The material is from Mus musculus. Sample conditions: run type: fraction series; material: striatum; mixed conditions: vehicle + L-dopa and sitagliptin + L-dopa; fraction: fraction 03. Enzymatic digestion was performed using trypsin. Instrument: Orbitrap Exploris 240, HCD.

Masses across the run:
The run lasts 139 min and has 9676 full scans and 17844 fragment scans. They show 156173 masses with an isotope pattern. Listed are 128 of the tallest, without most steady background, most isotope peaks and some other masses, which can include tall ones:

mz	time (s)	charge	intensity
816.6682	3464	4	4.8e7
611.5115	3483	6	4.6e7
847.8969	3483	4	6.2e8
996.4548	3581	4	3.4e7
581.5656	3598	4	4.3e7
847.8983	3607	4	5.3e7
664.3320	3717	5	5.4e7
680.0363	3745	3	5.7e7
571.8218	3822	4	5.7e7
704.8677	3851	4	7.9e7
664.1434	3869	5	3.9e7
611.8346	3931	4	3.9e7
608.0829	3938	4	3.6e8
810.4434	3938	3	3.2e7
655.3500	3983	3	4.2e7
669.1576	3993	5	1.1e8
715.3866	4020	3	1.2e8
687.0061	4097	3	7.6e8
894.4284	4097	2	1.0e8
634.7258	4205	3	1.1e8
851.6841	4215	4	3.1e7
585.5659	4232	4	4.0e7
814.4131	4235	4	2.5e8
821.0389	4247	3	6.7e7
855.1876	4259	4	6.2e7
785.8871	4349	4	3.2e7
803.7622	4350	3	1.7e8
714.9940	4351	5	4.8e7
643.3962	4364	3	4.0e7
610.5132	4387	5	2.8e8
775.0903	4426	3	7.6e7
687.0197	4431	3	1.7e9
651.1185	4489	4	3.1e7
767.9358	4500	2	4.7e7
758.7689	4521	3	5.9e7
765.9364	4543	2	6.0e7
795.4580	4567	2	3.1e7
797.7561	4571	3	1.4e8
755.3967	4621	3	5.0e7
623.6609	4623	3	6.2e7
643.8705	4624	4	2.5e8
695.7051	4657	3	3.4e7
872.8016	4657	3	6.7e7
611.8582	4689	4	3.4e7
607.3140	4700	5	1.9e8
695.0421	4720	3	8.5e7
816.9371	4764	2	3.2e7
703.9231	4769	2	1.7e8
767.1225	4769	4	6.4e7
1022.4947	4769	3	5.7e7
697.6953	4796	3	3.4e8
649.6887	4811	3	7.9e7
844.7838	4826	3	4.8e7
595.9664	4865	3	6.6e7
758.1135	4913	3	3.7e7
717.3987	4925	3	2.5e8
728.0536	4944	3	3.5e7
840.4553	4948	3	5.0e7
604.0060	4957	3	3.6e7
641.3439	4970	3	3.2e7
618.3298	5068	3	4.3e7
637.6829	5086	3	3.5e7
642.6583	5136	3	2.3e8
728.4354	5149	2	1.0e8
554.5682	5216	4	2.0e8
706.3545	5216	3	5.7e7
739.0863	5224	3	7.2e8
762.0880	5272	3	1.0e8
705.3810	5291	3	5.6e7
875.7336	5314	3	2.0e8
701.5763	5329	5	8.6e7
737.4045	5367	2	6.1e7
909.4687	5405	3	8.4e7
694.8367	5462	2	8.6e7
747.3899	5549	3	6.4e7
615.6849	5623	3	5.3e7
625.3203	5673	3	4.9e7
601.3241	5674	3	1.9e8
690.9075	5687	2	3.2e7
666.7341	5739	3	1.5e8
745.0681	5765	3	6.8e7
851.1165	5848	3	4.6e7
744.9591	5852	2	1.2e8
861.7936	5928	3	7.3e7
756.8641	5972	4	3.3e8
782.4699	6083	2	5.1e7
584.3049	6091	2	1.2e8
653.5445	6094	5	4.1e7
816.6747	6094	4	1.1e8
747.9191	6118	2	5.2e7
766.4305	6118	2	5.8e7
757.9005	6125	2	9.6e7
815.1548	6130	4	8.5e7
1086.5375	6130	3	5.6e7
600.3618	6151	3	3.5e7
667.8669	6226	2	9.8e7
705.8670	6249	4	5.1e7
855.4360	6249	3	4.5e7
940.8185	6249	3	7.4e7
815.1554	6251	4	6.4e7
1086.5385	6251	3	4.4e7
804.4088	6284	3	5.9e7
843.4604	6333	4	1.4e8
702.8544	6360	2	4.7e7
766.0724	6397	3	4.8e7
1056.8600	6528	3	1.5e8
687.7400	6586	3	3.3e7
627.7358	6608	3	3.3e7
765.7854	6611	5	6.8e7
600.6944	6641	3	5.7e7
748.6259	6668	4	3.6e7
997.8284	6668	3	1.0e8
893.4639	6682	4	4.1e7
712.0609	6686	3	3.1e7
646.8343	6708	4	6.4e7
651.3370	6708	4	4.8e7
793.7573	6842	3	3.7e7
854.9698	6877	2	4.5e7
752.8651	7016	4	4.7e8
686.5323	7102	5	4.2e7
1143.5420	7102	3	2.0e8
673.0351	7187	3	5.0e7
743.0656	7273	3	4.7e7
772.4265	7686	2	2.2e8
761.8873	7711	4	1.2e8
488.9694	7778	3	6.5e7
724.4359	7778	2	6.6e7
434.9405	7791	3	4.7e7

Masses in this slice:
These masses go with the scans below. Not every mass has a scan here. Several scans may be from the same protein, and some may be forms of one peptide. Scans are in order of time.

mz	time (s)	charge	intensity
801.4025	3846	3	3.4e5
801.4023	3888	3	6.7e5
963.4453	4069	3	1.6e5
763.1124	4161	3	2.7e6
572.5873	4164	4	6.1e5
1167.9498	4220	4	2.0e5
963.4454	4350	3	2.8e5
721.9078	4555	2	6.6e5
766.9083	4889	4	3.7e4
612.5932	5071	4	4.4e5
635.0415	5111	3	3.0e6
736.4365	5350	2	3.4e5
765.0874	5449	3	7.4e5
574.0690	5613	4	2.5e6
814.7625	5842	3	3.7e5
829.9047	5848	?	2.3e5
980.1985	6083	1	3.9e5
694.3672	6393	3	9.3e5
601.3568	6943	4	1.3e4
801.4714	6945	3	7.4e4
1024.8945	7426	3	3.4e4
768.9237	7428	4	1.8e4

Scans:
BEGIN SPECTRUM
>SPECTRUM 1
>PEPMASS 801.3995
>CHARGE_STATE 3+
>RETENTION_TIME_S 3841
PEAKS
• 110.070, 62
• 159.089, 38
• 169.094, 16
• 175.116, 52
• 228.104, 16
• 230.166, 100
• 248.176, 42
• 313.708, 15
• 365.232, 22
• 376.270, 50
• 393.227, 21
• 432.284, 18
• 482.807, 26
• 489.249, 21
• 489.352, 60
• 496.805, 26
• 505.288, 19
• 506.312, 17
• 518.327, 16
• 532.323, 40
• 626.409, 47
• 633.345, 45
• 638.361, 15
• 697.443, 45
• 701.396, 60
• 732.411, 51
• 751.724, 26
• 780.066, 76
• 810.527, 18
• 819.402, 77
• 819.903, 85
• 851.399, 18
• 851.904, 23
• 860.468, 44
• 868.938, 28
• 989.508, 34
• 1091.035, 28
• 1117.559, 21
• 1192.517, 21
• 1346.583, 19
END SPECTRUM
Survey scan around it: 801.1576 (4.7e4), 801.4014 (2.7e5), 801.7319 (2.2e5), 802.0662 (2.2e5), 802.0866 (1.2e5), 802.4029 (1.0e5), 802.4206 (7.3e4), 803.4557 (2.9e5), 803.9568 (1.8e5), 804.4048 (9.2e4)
Matched peaks: y_1 (175.116); y_3 (489.249); y_5 (701.396); y_9 (1192.517); b_1 (393.227); b_2 (506.312); b_3^2 (432.284); b_4^2 (496.805); b_5^2 (532.323); b_10^2 (851.399); a_1 (365.232); p-CH4SO^3 (780.066); imm(W) (159.089); cleaved tag (230.166); b_10^2 isotope (851.904)
Best match: (+229.16)-YLK(+229.16)EAM(+15.99)EC(+57.02)SDVIWQR (prob. 0.99)
Source protein: LanC-like protein 2 (Lancl2, Q9JJK2)

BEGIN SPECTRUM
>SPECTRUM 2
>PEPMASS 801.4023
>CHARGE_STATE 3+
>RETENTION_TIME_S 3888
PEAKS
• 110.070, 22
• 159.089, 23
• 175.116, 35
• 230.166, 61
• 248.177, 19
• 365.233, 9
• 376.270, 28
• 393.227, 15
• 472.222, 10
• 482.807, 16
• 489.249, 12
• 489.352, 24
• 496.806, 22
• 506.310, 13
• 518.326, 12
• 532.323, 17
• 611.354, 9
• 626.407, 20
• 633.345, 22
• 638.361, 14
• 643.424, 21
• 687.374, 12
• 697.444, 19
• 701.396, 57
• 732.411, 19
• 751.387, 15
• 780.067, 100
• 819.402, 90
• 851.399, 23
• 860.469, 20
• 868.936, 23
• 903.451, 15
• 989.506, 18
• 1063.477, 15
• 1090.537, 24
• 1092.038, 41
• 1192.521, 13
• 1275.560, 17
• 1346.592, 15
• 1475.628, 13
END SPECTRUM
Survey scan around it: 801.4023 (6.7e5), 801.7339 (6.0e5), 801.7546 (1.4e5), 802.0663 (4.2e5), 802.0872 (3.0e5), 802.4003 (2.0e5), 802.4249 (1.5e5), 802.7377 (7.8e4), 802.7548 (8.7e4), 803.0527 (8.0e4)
Same precursor as scan 1. The peaks in common include that scan's b_2, b_4^2, b_5^2, b_10^2, y_1, y_3, y_5 and y_9.
Matched peaks: y_1 (175.116); y_3 (489.249); y_5 (701.396); y_7 (903.451); y_8 (1063.477); y_9 (1192.521); b_1 (393.227); b_2 (506.310); b_4^2 (496.806); b_5^2 (532.323); b_10^2 (851.399); y_3-NH3 (472.222); y_10-CH4SO (1275.560); y_11-CH4SO (1346.592); y_12-CH4SO (1475.628); a_1 (365.233); p-CH4SO^3 (780.067); imm(W) (159.089); cleaved tag (230.166)
Best match: (+229.16)-YLK(+229.16)EAM(+15.99)EC(+57.02)SDVIWQR (prob. 0.99)
Source protein: LanC-like protein 2 (Lancl2, Q9JJK2)

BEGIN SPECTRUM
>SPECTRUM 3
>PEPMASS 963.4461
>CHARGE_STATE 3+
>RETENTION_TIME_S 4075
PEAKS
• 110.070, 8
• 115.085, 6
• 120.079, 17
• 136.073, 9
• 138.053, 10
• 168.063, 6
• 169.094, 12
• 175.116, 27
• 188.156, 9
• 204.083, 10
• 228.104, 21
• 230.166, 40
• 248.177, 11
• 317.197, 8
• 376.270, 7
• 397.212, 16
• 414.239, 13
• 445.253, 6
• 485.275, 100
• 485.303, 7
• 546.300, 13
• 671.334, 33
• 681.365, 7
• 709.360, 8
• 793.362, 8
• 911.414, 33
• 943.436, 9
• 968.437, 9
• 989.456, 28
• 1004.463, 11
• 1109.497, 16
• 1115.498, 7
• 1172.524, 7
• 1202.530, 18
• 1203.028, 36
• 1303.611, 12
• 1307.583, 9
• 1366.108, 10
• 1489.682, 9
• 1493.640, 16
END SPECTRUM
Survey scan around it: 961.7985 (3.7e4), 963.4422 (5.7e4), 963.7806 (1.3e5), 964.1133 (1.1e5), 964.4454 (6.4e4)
Matched peaks: y_1 (175.116); y_4 (414.239); y_5 (485.275); y_7 (671.334); y_10 (1004.463); y_13 (1303.611); y_20^2 (989.456); b_1 (317.197); b_2 (445.253); b_3 (546.300); b_4 (709.360); b_6 (911.414); b_7 (968.437); b_8 (1115.498); b_9 (1172.524); b_13^2 (793.362); b_19^2 (1109.497); b_21^2 (1202.530); y_4-NH3 (397.212); a_4 (681.365); AP internal (169.094); imm(F) (120.079); imm(Y) (136.073); cleaved tag (230.166); b_21^2 isotope (1203.028)
Best match: (+229.16)-SQTYSN(+0.98)GFGAARDGLEFADADAPAAR (prob. 0.98)
Source protein: OTU domain-containing protein 7A (Otud7a, Q8R554)

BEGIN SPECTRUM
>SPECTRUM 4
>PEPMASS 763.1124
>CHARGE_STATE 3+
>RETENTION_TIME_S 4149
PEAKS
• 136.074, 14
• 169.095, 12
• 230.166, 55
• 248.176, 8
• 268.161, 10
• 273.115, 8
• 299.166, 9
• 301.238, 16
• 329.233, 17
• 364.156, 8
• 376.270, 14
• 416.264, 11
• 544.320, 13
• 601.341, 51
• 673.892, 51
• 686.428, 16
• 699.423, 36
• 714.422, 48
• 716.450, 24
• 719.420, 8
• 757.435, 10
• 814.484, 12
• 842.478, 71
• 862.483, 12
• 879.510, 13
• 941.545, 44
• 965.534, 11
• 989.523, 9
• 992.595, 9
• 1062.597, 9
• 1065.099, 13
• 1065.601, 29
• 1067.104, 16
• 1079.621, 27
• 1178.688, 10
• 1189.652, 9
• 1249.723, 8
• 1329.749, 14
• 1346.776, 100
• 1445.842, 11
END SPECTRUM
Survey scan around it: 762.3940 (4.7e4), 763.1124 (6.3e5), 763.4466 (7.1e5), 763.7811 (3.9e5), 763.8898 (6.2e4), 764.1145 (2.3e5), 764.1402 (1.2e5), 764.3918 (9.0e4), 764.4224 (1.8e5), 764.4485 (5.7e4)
Matched peaks: y_1 (376.270); y_4 (716.450); y_5 (879.510); y_6 (992.595); y_7 (1079.621); y_8 (1178.688); y_9 (1249.723); y_10 (1346.776); y_10^2 (673.892); y_11 (1445.842); b_1 (329.233); b_2 (416.264); b_3 (544.320); b_4 (601.341); b_5 (714.422); b_6 (842.478); b_7 (941.545); y_4-NH3 (699.423); y_5-NH3 (862.483); y_7-NH3 (1062.597); y_10-NH3 (1329.749); a_1 (301.238); a_5 (686.428); a_6 (814.484); p-NH3^3 (757.435); PA internal (169.095); VPA internal (268.161); SQG internal (273.115); QGL internal (299.166); imm(Y) (136.074); cleaved tag (230.166)
Best match: (+229.16)-VSQGLQVPAVSLYPSRK(+229.16) (prob. 0.99)
Source protein: Rap guanine nucleotide exchange factor 2 (Rapgef2, Q8CHG7)

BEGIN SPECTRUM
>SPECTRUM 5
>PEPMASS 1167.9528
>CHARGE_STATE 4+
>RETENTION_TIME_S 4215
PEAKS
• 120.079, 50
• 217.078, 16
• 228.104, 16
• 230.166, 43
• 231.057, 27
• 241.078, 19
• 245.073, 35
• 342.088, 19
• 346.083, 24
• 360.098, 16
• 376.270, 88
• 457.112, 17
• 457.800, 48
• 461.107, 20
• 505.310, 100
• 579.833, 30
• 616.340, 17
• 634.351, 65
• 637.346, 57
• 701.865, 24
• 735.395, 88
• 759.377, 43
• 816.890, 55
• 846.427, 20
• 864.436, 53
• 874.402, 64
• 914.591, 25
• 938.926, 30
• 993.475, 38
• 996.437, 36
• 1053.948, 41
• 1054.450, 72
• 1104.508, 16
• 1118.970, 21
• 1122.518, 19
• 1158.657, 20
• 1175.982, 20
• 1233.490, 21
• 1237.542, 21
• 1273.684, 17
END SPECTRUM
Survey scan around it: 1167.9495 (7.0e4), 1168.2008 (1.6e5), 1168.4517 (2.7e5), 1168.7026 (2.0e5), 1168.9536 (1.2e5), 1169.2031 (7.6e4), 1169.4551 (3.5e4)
Matched peaks: y_1 (376.270); y_2 (505.310); y_3 (634.351); y_4 (735.395); y_5 (864.436); y_6 (993.475); y_7 (1122.518); y_8 (1237.542); b_4 (914.591); b_4^2 (457.800); b_6 (1158.657); b_6^2 (579.833); b_7 (1273.684); b_7^2 (637.346); b_8^2 (701.865); b_9^2 (759.377); b_10^2 (816.890); b_11^2 (874.402); b_12^2 (938.926); b_13^2 (996.437); b_14^2 (1053.948); b_16^2 (1175.982); b_17^2 (1233.490); y_3-H2O (616.340); y_5-H2O (846.427); y_7-H2O (1104.508); DE-CO internal (217.078); DD internal (231.057); DE internal (245.073); DED-H2O internal (342.088); DDD internal (346.083); DED internal (360.098); DDDD internal (461.107); imm(F) (120.079); cleaved tag (230.166); b_14^2 isotope (1054.450)
Best match: (+229.16)-VK(+229.16)LDEDDEDDDEDDEDDEDDDDDDFDEEETEEK(+229.16) (prob. 0.99)
Source protein: Nucleophosmin (Npm1, Q61937)

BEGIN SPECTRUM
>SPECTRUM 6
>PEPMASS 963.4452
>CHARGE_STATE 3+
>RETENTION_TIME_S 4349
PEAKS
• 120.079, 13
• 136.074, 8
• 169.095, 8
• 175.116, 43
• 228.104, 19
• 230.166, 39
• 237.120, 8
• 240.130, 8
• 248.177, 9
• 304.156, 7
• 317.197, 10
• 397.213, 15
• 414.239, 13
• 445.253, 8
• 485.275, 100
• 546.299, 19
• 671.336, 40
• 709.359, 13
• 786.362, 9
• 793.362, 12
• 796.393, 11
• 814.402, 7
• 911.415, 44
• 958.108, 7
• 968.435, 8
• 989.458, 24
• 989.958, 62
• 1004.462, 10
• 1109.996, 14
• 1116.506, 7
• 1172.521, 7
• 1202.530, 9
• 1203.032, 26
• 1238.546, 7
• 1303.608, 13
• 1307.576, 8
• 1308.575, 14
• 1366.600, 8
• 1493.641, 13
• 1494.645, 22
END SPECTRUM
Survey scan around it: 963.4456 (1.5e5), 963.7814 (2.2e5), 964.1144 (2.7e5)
The same precursor as scan 3, but 5 min later. Shared peaks include scan 3's b_21^2, y_1, y_4, y_5, y_7, y_10, y_13 and y_20^2.
Matched peaks: y_1 (175.116); y_4 (414.239); y_5 (485.275); y_7 (671.336); y_8 (786.362); y_10 (1004.462); y_13 (1303.608); y_20^2 (989.458); b_1 (317.197); b_2 (445.253); b_3 (546.299); b_4 (709.359); b_5 (796.393); b_6 (911.415); b_7 (968.435); b_9 (1172.521); b_13^2 (793.362); b_21^2 (1202.530); y_4-NH3 (397.213); AP internal (169.095); APA internal (240.130); imm(F) (120.079); imm(Y) (136.074); cleaved tag (230.166); b_21^2 isotope (1203.032)
Best match: (+229.16)-SQTYSN(+0.98)GFGAARDGLEFADADAPAAR (prob. 0.99)
Source protein: OTU domain-containing protein 7A (Otud7a, Q8R554)

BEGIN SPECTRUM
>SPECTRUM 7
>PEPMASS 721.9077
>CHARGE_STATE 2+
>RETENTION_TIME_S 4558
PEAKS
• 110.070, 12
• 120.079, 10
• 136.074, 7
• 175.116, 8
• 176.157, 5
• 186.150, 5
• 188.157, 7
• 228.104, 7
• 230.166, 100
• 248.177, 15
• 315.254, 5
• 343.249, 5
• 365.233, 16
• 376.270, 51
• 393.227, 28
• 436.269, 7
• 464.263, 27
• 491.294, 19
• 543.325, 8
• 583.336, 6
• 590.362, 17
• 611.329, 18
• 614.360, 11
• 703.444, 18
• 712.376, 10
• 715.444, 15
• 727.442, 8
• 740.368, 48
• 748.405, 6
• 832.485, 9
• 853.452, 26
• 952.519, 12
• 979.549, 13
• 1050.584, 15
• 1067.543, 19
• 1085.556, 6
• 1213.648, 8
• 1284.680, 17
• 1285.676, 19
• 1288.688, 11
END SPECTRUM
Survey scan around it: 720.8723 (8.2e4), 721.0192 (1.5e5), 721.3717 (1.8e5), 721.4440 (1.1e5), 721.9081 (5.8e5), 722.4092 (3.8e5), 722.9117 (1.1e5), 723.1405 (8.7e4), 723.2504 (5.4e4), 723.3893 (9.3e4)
Matched peaks: y_1 (376.270); y_2 (491.294); y_3 (590.362); y_4 (703.444); y_5 (832.485); y_6 (979.549); y_7 (1050.584); b_1 (393.227); b_2 (464.263); b_3 (611.329); b_4 (740.368); b_5 (853.452); b_6 (952.519); b_7 (1067.543); a_1 (365.233); a_2 (436.269); a_3 (583.336); a_4 (712.376); imm(F) (120.079); imm(Y) (136.074); cleaved tag (230.166)
Best match: (+229.16)-YAFELVDK(+229.16) (prob. 0.99)
Source protein: Zinc finger protein 148 (Znf148, Q61624)

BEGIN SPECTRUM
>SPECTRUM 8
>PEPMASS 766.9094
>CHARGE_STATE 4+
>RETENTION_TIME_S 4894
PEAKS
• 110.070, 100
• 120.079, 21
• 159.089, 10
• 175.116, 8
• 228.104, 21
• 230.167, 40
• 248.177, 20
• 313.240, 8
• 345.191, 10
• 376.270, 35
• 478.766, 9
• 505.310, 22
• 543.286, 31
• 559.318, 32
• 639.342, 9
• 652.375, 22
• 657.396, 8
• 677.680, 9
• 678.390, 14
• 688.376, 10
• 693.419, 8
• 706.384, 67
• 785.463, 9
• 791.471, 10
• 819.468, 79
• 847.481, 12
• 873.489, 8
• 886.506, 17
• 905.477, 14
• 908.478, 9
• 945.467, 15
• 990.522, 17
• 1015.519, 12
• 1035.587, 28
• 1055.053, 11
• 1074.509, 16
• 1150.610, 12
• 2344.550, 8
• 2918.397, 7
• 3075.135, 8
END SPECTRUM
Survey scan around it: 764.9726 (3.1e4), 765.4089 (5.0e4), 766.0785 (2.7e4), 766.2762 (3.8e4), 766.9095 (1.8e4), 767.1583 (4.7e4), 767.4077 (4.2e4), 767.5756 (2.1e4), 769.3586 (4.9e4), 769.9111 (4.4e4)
Matched peaks: y_1 (376.270); y_2 (505.310); y_3 (652.375); y_7 (1035.587); y_8 (1150.610); y_14^2 (990.522); y_15^2 (1055.053); b_1 (345.191); b_3 (559.318); b_4 (706.384); b_5 (819.468); b_6^2 (478.766); b_7^2 (543.286); b_12^2 (908.478); b_14^2 (1015.519); y_5-H2O (847.481); b_4-H2O (688.376); a_4 (678.390); a_5 (791.471); imm(H) (110.070); imm(F) (120.079); cleaved tag (230.167)
Best match: (+229.16)-DLTFLHEGNDSK(+229.16)VDGLVNFEK(+229.16) (prob. 0.99)
Source protein: Rap guanine nucleotide exchange factor 2 (Rapgef2, Q8CHG7)

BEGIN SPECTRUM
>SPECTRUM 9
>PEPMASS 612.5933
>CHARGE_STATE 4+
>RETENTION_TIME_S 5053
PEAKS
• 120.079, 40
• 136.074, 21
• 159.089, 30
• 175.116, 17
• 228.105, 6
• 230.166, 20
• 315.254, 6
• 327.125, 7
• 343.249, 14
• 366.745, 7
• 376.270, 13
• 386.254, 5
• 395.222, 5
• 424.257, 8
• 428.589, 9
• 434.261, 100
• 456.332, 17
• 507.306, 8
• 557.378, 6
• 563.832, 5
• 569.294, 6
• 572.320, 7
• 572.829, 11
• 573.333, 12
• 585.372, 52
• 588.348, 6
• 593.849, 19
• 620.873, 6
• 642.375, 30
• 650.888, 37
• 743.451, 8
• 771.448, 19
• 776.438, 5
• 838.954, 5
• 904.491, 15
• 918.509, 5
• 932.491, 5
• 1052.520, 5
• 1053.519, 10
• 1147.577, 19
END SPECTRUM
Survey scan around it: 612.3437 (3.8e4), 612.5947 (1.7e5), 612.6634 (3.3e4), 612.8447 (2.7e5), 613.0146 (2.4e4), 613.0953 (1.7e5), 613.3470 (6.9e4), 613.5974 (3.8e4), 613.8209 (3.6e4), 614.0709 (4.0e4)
Matched peaks: y_1 (175.116); y_4^2 (366.745); y_5^2 (424.257); y_9^2 (650.888); y_9^3 (434.261); y_12^2 (838.954); b_1 (343.249); b_2 (456.332); b_3 (585.372); b_4 (771.448); b_5 (918.509); b_7 (1147.577); y_8-NH3^2 (593.849); y_9-NH3^2 (642.375); a_1 (315.254); a_3 (557.378); a_4 (743.451); NDP internal (327.125); PSLRD internal (569.294); imm(F) (120.079); imm(W) (159.089); cleaved tag (230.166)
Best match: (+229.16)-LLEWFNDPSLRDK(+229.16)VTR (prob. 0.99)
Source protein: Rap guanine nucleotide exchange factor 2 (Rapgef2, Q8CHG7)

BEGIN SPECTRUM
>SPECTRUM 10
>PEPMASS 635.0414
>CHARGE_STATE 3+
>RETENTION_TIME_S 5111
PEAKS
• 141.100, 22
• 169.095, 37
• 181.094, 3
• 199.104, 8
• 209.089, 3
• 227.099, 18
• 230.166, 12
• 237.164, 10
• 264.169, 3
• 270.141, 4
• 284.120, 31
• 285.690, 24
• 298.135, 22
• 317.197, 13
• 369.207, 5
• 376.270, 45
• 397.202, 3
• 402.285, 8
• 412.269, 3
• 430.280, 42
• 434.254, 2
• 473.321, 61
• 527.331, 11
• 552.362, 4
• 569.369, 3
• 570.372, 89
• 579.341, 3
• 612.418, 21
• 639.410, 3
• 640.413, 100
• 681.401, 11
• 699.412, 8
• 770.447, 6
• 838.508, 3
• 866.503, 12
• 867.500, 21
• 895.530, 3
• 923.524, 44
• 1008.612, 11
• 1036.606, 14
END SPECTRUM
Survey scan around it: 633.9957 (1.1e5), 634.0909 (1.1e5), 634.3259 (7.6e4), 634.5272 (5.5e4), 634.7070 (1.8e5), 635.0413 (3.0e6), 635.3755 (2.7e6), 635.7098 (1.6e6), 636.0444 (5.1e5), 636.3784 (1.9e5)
Matched peaks: y_1 (376.270); y_2 (473.321); y_2^2 (237.164); y_3 (570.372); y_3^2 (285.690); y_4 (699.412); y_5 (770.447); y_6 (867.500); y_6^2 (434.254); b_1 (317.197); b_2 (430.280); b_3 (527.331); b_4 (640.413); b_6 (866.503); b_7 (923.524); b_8 (1036.606); y_3-H2O (552.362); y_4-H2O (681.401); b_2-H2O (412.269); a_2 (402.285); a_4 (612.418); a_6 (838.508); a_7 (895.530); a_8 (1008.612); PA-CO internal (141.100); PA internal (169.095); PE-CO internal (199.104); PE-H2O internal (209.089); PE internal (227.099); PEG internal (284.120); PAE internal (298.135); LPEG internal (397.202); cleaved tag (230.166)
Best match: (+229.16)-SLPLPEGLPAEPPK(+229.16) (prob. 0.99)
Source protein: Proline-rich transmembrane protein 3 (Prrt3, Q6PE13)

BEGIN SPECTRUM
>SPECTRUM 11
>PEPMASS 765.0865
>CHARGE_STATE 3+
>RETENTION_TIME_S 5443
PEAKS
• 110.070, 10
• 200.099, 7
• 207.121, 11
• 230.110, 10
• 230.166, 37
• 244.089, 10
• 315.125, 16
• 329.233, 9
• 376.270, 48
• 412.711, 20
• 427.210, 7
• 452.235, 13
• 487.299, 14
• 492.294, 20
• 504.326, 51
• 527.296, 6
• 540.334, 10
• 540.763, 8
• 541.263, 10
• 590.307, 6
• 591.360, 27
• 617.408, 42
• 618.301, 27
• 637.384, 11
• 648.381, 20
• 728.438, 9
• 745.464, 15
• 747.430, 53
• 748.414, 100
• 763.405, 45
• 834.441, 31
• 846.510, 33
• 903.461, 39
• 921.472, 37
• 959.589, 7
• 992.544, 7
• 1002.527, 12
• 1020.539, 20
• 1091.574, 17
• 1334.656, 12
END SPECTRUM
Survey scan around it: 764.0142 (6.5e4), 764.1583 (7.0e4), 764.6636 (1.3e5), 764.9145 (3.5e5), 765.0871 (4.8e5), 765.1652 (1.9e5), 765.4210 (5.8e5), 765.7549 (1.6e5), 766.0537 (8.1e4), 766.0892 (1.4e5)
Matched peaks: y_1 (376.270); y_2 (504.326); y_3 (617.408); y_4 (745.464); y_5 (846.510); y_6 (959.589); b_1 (329.233); b_2 (492.294); b_3 (591.360); b_4 (648.381); b_5 (763.405); b_6 (834.441); b_7 (921.472); b_8 (1020.539); b_9 (1091.574); b_11 (1334.656); y_2-NH3 (487.299); y_4-NH3 (728.438); b_7-H2O (903.461); b_8-H2O (1002.527); a_8 (992.544); AQ internal (200.099); TQ internal (230.110); QD internal (244.089); AQD internal (315.125); cleaved tag (230.166)
Best match: (+229.16)-VYVGN(+0.98)ASVAQDITQLQK(+229.16) (prob. 0.99)
Source protein: Dual specificity protein phosphatase 3 (Dusp3, Q9D7X3)

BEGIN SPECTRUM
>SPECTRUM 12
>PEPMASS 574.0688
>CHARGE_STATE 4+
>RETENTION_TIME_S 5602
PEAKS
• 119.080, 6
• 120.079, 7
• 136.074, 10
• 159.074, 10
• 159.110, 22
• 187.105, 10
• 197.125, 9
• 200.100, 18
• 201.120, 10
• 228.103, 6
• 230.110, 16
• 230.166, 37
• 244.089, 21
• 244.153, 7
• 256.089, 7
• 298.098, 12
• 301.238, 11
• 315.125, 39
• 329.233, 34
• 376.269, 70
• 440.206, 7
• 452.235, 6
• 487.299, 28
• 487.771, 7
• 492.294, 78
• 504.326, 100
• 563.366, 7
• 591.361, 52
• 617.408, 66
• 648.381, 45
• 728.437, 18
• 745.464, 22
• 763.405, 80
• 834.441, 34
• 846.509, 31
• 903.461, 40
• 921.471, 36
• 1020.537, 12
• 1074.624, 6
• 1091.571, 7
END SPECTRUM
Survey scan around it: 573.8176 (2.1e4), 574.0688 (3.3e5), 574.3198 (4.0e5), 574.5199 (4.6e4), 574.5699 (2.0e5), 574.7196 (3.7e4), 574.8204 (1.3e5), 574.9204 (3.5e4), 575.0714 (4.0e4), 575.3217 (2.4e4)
Same neutral mass as scan 11, in a different charge state, but 3 min later. The peaks in common include scan 11's b_7, b_8, b_9, y_1, y_2, y_3, y_4 and y_5.
Matched peaks: y_1 (376.269); y_2 (504.326); y_3 (617.408); y_4 (745.464); y_5 (846.509); y_7 (1074.624); b_1 (329.233); b_2 (492.294); b_3 (591.361); b_4 (648.381); b_5 (763.405); b_6 (834.441); b_7 (921.471); b_8 (1020.537); b_9 (1091.571); y_2-NH3 (487.299); y_2-NH3^2 (244.153); y_4-NH3 (728.437); b_7-H2O (903.461); a_1 (301.238); a_3 (563.366); AS internal (159.074); SV-CO internal (159.110); SV internal (187.105); AQ internal (200.100); TQ internal (230.110); QD internal (244.089); AQD internal (315.125); imm(Y) (136.074); cleaved tag (230.166)
Best match: (+229.16)-VYVGN(+0.98)ASVAQDITQLQK(+229.16) (prob. 0.99)
Source protein: Dual specificity protein phosphatase 3 (Dusp3, Q9D7X3)

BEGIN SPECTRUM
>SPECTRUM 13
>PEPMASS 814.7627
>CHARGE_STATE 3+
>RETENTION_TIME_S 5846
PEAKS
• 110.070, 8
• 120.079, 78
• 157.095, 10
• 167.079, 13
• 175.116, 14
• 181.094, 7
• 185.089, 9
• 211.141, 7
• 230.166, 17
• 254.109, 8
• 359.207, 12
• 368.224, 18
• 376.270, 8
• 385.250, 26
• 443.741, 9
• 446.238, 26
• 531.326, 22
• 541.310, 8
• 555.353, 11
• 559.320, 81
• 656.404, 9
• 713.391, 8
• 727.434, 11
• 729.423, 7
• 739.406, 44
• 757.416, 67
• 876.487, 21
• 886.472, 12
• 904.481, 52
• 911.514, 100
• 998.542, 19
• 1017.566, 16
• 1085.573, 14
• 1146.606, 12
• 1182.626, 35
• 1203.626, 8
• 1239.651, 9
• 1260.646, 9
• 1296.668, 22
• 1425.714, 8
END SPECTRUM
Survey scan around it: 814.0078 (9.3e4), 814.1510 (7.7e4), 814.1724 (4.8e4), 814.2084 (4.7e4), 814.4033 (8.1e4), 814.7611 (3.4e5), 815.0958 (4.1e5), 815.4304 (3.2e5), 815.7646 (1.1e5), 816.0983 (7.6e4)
Matched peaks: y_1 (175.116); y_3 (385.250); y_5 (555.353); y_6 (656.404); y_7 (727.434); y_9 (911.514); y_10 (998.542); y_11 (1085.573); y_12 (1182.626); y_13 (1239.651); y_14 (1296.668); y_15 (1425.714); b_1 (359.207); b_2 (446.238); b_3 (559.320); b_5 (757.416); b_6 (904.481); b_7 (1017.566); b_8 (1146.606); b_9 (1203.626); b_10 (1260.646); y_3-NH3 (368.224); b_3-H2O (541.310); b_5-H2O (739.406); b_6-H2O (886.472); a_3 (531.326); a_5 (729.423); a_6 (876.487); PS-CO internal (157.095); PS-H2O internal (167.079); PS internal (185.089); LP internal (211.141); imm(F) (120.079); cleaved tag (230.166)
Best match: (+229.16)-ESLPTFLEGGPSSPSATGLPLR (prob. 0.99)
Source protein: Serine/threonine-protein kinase LMTK1 (Aatk, Q80YE4)

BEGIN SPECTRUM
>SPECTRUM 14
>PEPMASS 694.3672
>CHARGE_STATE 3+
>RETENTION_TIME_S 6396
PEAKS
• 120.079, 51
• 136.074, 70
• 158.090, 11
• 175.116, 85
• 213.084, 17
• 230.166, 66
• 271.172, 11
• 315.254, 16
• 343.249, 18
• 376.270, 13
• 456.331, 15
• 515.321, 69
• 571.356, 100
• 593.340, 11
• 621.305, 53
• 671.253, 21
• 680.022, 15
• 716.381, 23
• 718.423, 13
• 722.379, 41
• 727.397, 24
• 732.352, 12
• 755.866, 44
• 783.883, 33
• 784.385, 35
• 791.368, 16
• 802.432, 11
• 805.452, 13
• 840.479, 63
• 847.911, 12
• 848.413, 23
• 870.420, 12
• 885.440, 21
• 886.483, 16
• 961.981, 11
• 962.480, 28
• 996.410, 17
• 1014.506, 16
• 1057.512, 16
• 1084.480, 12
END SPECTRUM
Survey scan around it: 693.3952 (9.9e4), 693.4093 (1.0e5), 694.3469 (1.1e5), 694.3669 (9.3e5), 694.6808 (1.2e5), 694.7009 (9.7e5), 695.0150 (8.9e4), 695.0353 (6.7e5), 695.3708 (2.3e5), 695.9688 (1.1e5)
Matched peaks: y_1 (175.116); y_4 (515.321); y_6 (727.397); y_7 (840.479); y_13^2 (755.866); b_1 (343.249); b_2 (456.331); b_3 (571.356); b_4 (718.423); b_5 (805.452); y_1-NH3 (158.090); y_2-NH3 (271.172); y_9-NH3 (1057.512); a_1 (315.254); PD internal (213.084); imm(F) (120.079); cleaved tag (230.166)
Best match: (+229.16)-ILDFSTTPDLPDQVLR with a sodium ion in place of a proton (+21.982 Da); the site is not settled (prob. 0.90)
Source protein: Rap guanine nucleotide exchange factor 2 (Rapgef2, Q8CHG7)

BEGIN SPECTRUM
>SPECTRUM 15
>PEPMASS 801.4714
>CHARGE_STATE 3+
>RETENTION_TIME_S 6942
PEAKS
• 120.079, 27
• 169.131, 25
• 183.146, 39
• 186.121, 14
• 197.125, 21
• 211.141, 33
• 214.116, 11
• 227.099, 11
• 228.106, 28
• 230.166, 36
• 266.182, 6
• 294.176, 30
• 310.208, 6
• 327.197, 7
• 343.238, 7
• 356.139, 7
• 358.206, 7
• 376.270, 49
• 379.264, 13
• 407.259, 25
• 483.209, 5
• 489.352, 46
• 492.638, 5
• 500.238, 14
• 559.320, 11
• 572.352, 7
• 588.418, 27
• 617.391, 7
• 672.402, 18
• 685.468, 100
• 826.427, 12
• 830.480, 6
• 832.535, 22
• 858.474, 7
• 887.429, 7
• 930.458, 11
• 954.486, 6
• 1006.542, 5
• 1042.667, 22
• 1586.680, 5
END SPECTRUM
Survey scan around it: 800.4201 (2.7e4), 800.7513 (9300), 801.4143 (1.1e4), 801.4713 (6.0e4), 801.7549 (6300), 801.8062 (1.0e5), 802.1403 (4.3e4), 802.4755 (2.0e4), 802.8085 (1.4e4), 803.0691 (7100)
Matched peaks: y_1 (376.270); y_2 (489.352); y_3 (588.418); y_4 (685.468); y_4^2 (343.238); y_5 (832.535); y_7 (1042.667); b_2 (214.116); b_3 (327.197); b_8 (826.427); b_9 (954.486); a_2 (186.121); PV-CO internal (169.131); IP-CO internal (183.146); PV internal (197.125); IP internal (211.141); PPV internal (294.176); PVI internal (310.208); PLF internal (358.206); PPVI internal (407.259); PPVIPL internal (617.391); imm(F) (120.079); cleaved tag (230.166)
Best match: NVLSGQNLQPPVIPLFPVIK(+229.16) (prob. 0.99)
Source protein: Rap guanine nucleotide exchange factor 2 (Rapgef2, Q8CHG7)

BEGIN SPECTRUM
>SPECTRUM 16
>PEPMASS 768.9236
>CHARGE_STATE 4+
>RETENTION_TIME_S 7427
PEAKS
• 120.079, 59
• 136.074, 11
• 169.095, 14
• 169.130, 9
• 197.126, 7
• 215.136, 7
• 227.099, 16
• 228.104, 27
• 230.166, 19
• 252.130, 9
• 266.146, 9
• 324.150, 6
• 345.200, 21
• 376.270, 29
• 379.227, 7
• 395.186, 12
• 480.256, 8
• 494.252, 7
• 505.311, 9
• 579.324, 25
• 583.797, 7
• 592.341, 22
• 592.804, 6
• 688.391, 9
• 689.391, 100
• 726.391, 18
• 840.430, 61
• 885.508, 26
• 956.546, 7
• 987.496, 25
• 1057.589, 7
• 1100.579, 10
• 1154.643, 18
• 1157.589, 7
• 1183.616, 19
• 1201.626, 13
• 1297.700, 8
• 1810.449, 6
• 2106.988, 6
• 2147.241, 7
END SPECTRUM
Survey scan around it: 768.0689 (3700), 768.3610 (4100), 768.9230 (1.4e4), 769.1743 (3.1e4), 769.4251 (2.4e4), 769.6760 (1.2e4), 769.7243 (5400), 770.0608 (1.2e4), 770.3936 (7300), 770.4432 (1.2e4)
Matched peaks: y_1 (376.270); y_2 (505.311); y_3 (592.341); y_4 (689.391); y_4^2 (345.200); y_6 (885.508); y_7 (956.546); y_8 (1057.589); y_9 (1154.643); b_2 (480.256); b_3 (579.324); b_4 (726.391); b_5 (840.430); b_6 (987.496); b_7 (1100.579); b_8 (1201.626); b_8-H2O (1183.616); PA internal (169.095); PV-CO internal (169.130); PV internal (197.126); LT internal (215.136); PE internal (227.099); PAP internal (266.146); PEP internal (324.150); PAPL internal (379.227); PEPA internal (395.186); imm(F) (120.079); imm(Y) (136.074); cleaved tag (230.166)
Best match: (+229.16)-YSVFNFLTLPEPAPLPTAPVPSEK(+229.16) (prob. 0.99)
Source protein: G patch domain-containing protein 1 (Gpatch1, Q9DBM1)

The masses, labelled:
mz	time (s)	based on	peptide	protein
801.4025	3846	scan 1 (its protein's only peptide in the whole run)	(+229.16)-YLK(+229.16)EAM(+15.99)EC(+57.02)SDVIWQR	Lancl2 (rests on one peptide)
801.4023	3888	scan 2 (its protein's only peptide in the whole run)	(+229.16)-YLK(+229.16)EAM(+15.99)EC(+57.02)SDVIWQR	Lancl2 (rests on one peptide)
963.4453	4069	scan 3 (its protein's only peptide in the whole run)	(+229.16)-SQTYSN(+0.98)GFGAARDGLEFADADAPAAR	Otud7a (rests on one peptide)
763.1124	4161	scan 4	(+229.16)-VSQGLQVPAVSLYPSRK(+229.16)	Rapgef2
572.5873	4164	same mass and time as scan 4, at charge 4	(+229.16)-VSQGLQVPAVSLYPSRK(+229.16)	Rapgef2
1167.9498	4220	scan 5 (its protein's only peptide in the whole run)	(+229.16)-VK(+229.16)LDEDDEDDDEDDEDDEDDDDDDFDEEETEEK(+229.16)	Npm1 (rests on one peptide)
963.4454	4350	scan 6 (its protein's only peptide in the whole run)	(+229.16)-SQTYSN(+0.98)GFGAARDGLEFADADAPAAR	Otud7a (rests on one peptide)
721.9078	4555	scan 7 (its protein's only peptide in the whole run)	(+229.16)-YAFELVDK(+229.16)	Znf148 (rests on one peptide)
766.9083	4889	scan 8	(+229.16)-DLTFLHEGNDSK(+229.16)VDGLVNFEK(+229.16)	Rapgef2
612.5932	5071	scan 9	(+229.16)-LLEWFNDPSLRDK(+229.16)VTR	Rapgef2
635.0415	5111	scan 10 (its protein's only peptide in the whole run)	(+229.16)-SLPLPEGLPAEPPK(+229.16)	Prrt3 (rests on one peptide)
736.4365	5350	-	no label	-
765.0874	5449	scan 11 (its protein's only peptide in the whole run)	(+229.16)-VYVGN(+0.98)ASVAQDITQLQK(+229.16)	Dusp3 (rests on one peptide)
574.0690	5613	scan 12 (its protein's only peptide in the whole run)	(+229.16)-VYVGN(+0.98)ASVAQDITQLQK(+229.16)	Dusp3 (rests on one peptide)
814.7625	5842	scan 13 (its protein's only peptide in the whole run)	(+229.16)-ESLPTFLEGGPSSPSATGLPLR	Aatk (rests on one peptide)
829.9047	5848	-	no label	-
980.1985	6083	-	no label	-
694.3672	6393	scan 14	(+229.16)-ILDFSTTPDLPDQVLR plus a sodium ion in place of a proton (+21.982 Da), site not determined	Rapgef2
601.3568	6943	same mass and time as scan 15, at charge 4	NVLSGQNLQPPVIPLFPVIK(+229.16)	Rapgef2
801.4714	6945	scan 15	NVLSGQNLQPPVIPLFPVIK(+229.16)	Rapgef2
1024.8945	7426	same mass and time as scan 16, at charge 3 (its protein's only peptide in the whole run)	(+229.16)-YSVFNFLTLPEPAPLPTAPVPSEK(+229.16)	Gpatch1 (rests on one peptide)
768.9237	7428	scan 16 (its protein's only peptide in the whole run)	(+229.16)-YSVFNFLTLPEPAPLPTAPVPSEK(+229.16)	Gpatch1 (rests on one peptide)

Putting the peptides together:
- Scans 4, 8, 9, 14 and 15: 5 peptides of Rap guanine nucleotide exchange factor 2 (Rapgef2, Q8CHG7). These scans cover residues 316-331, 596-611, 855-874, 876-896 and 1049-1065 of its 1496 residues.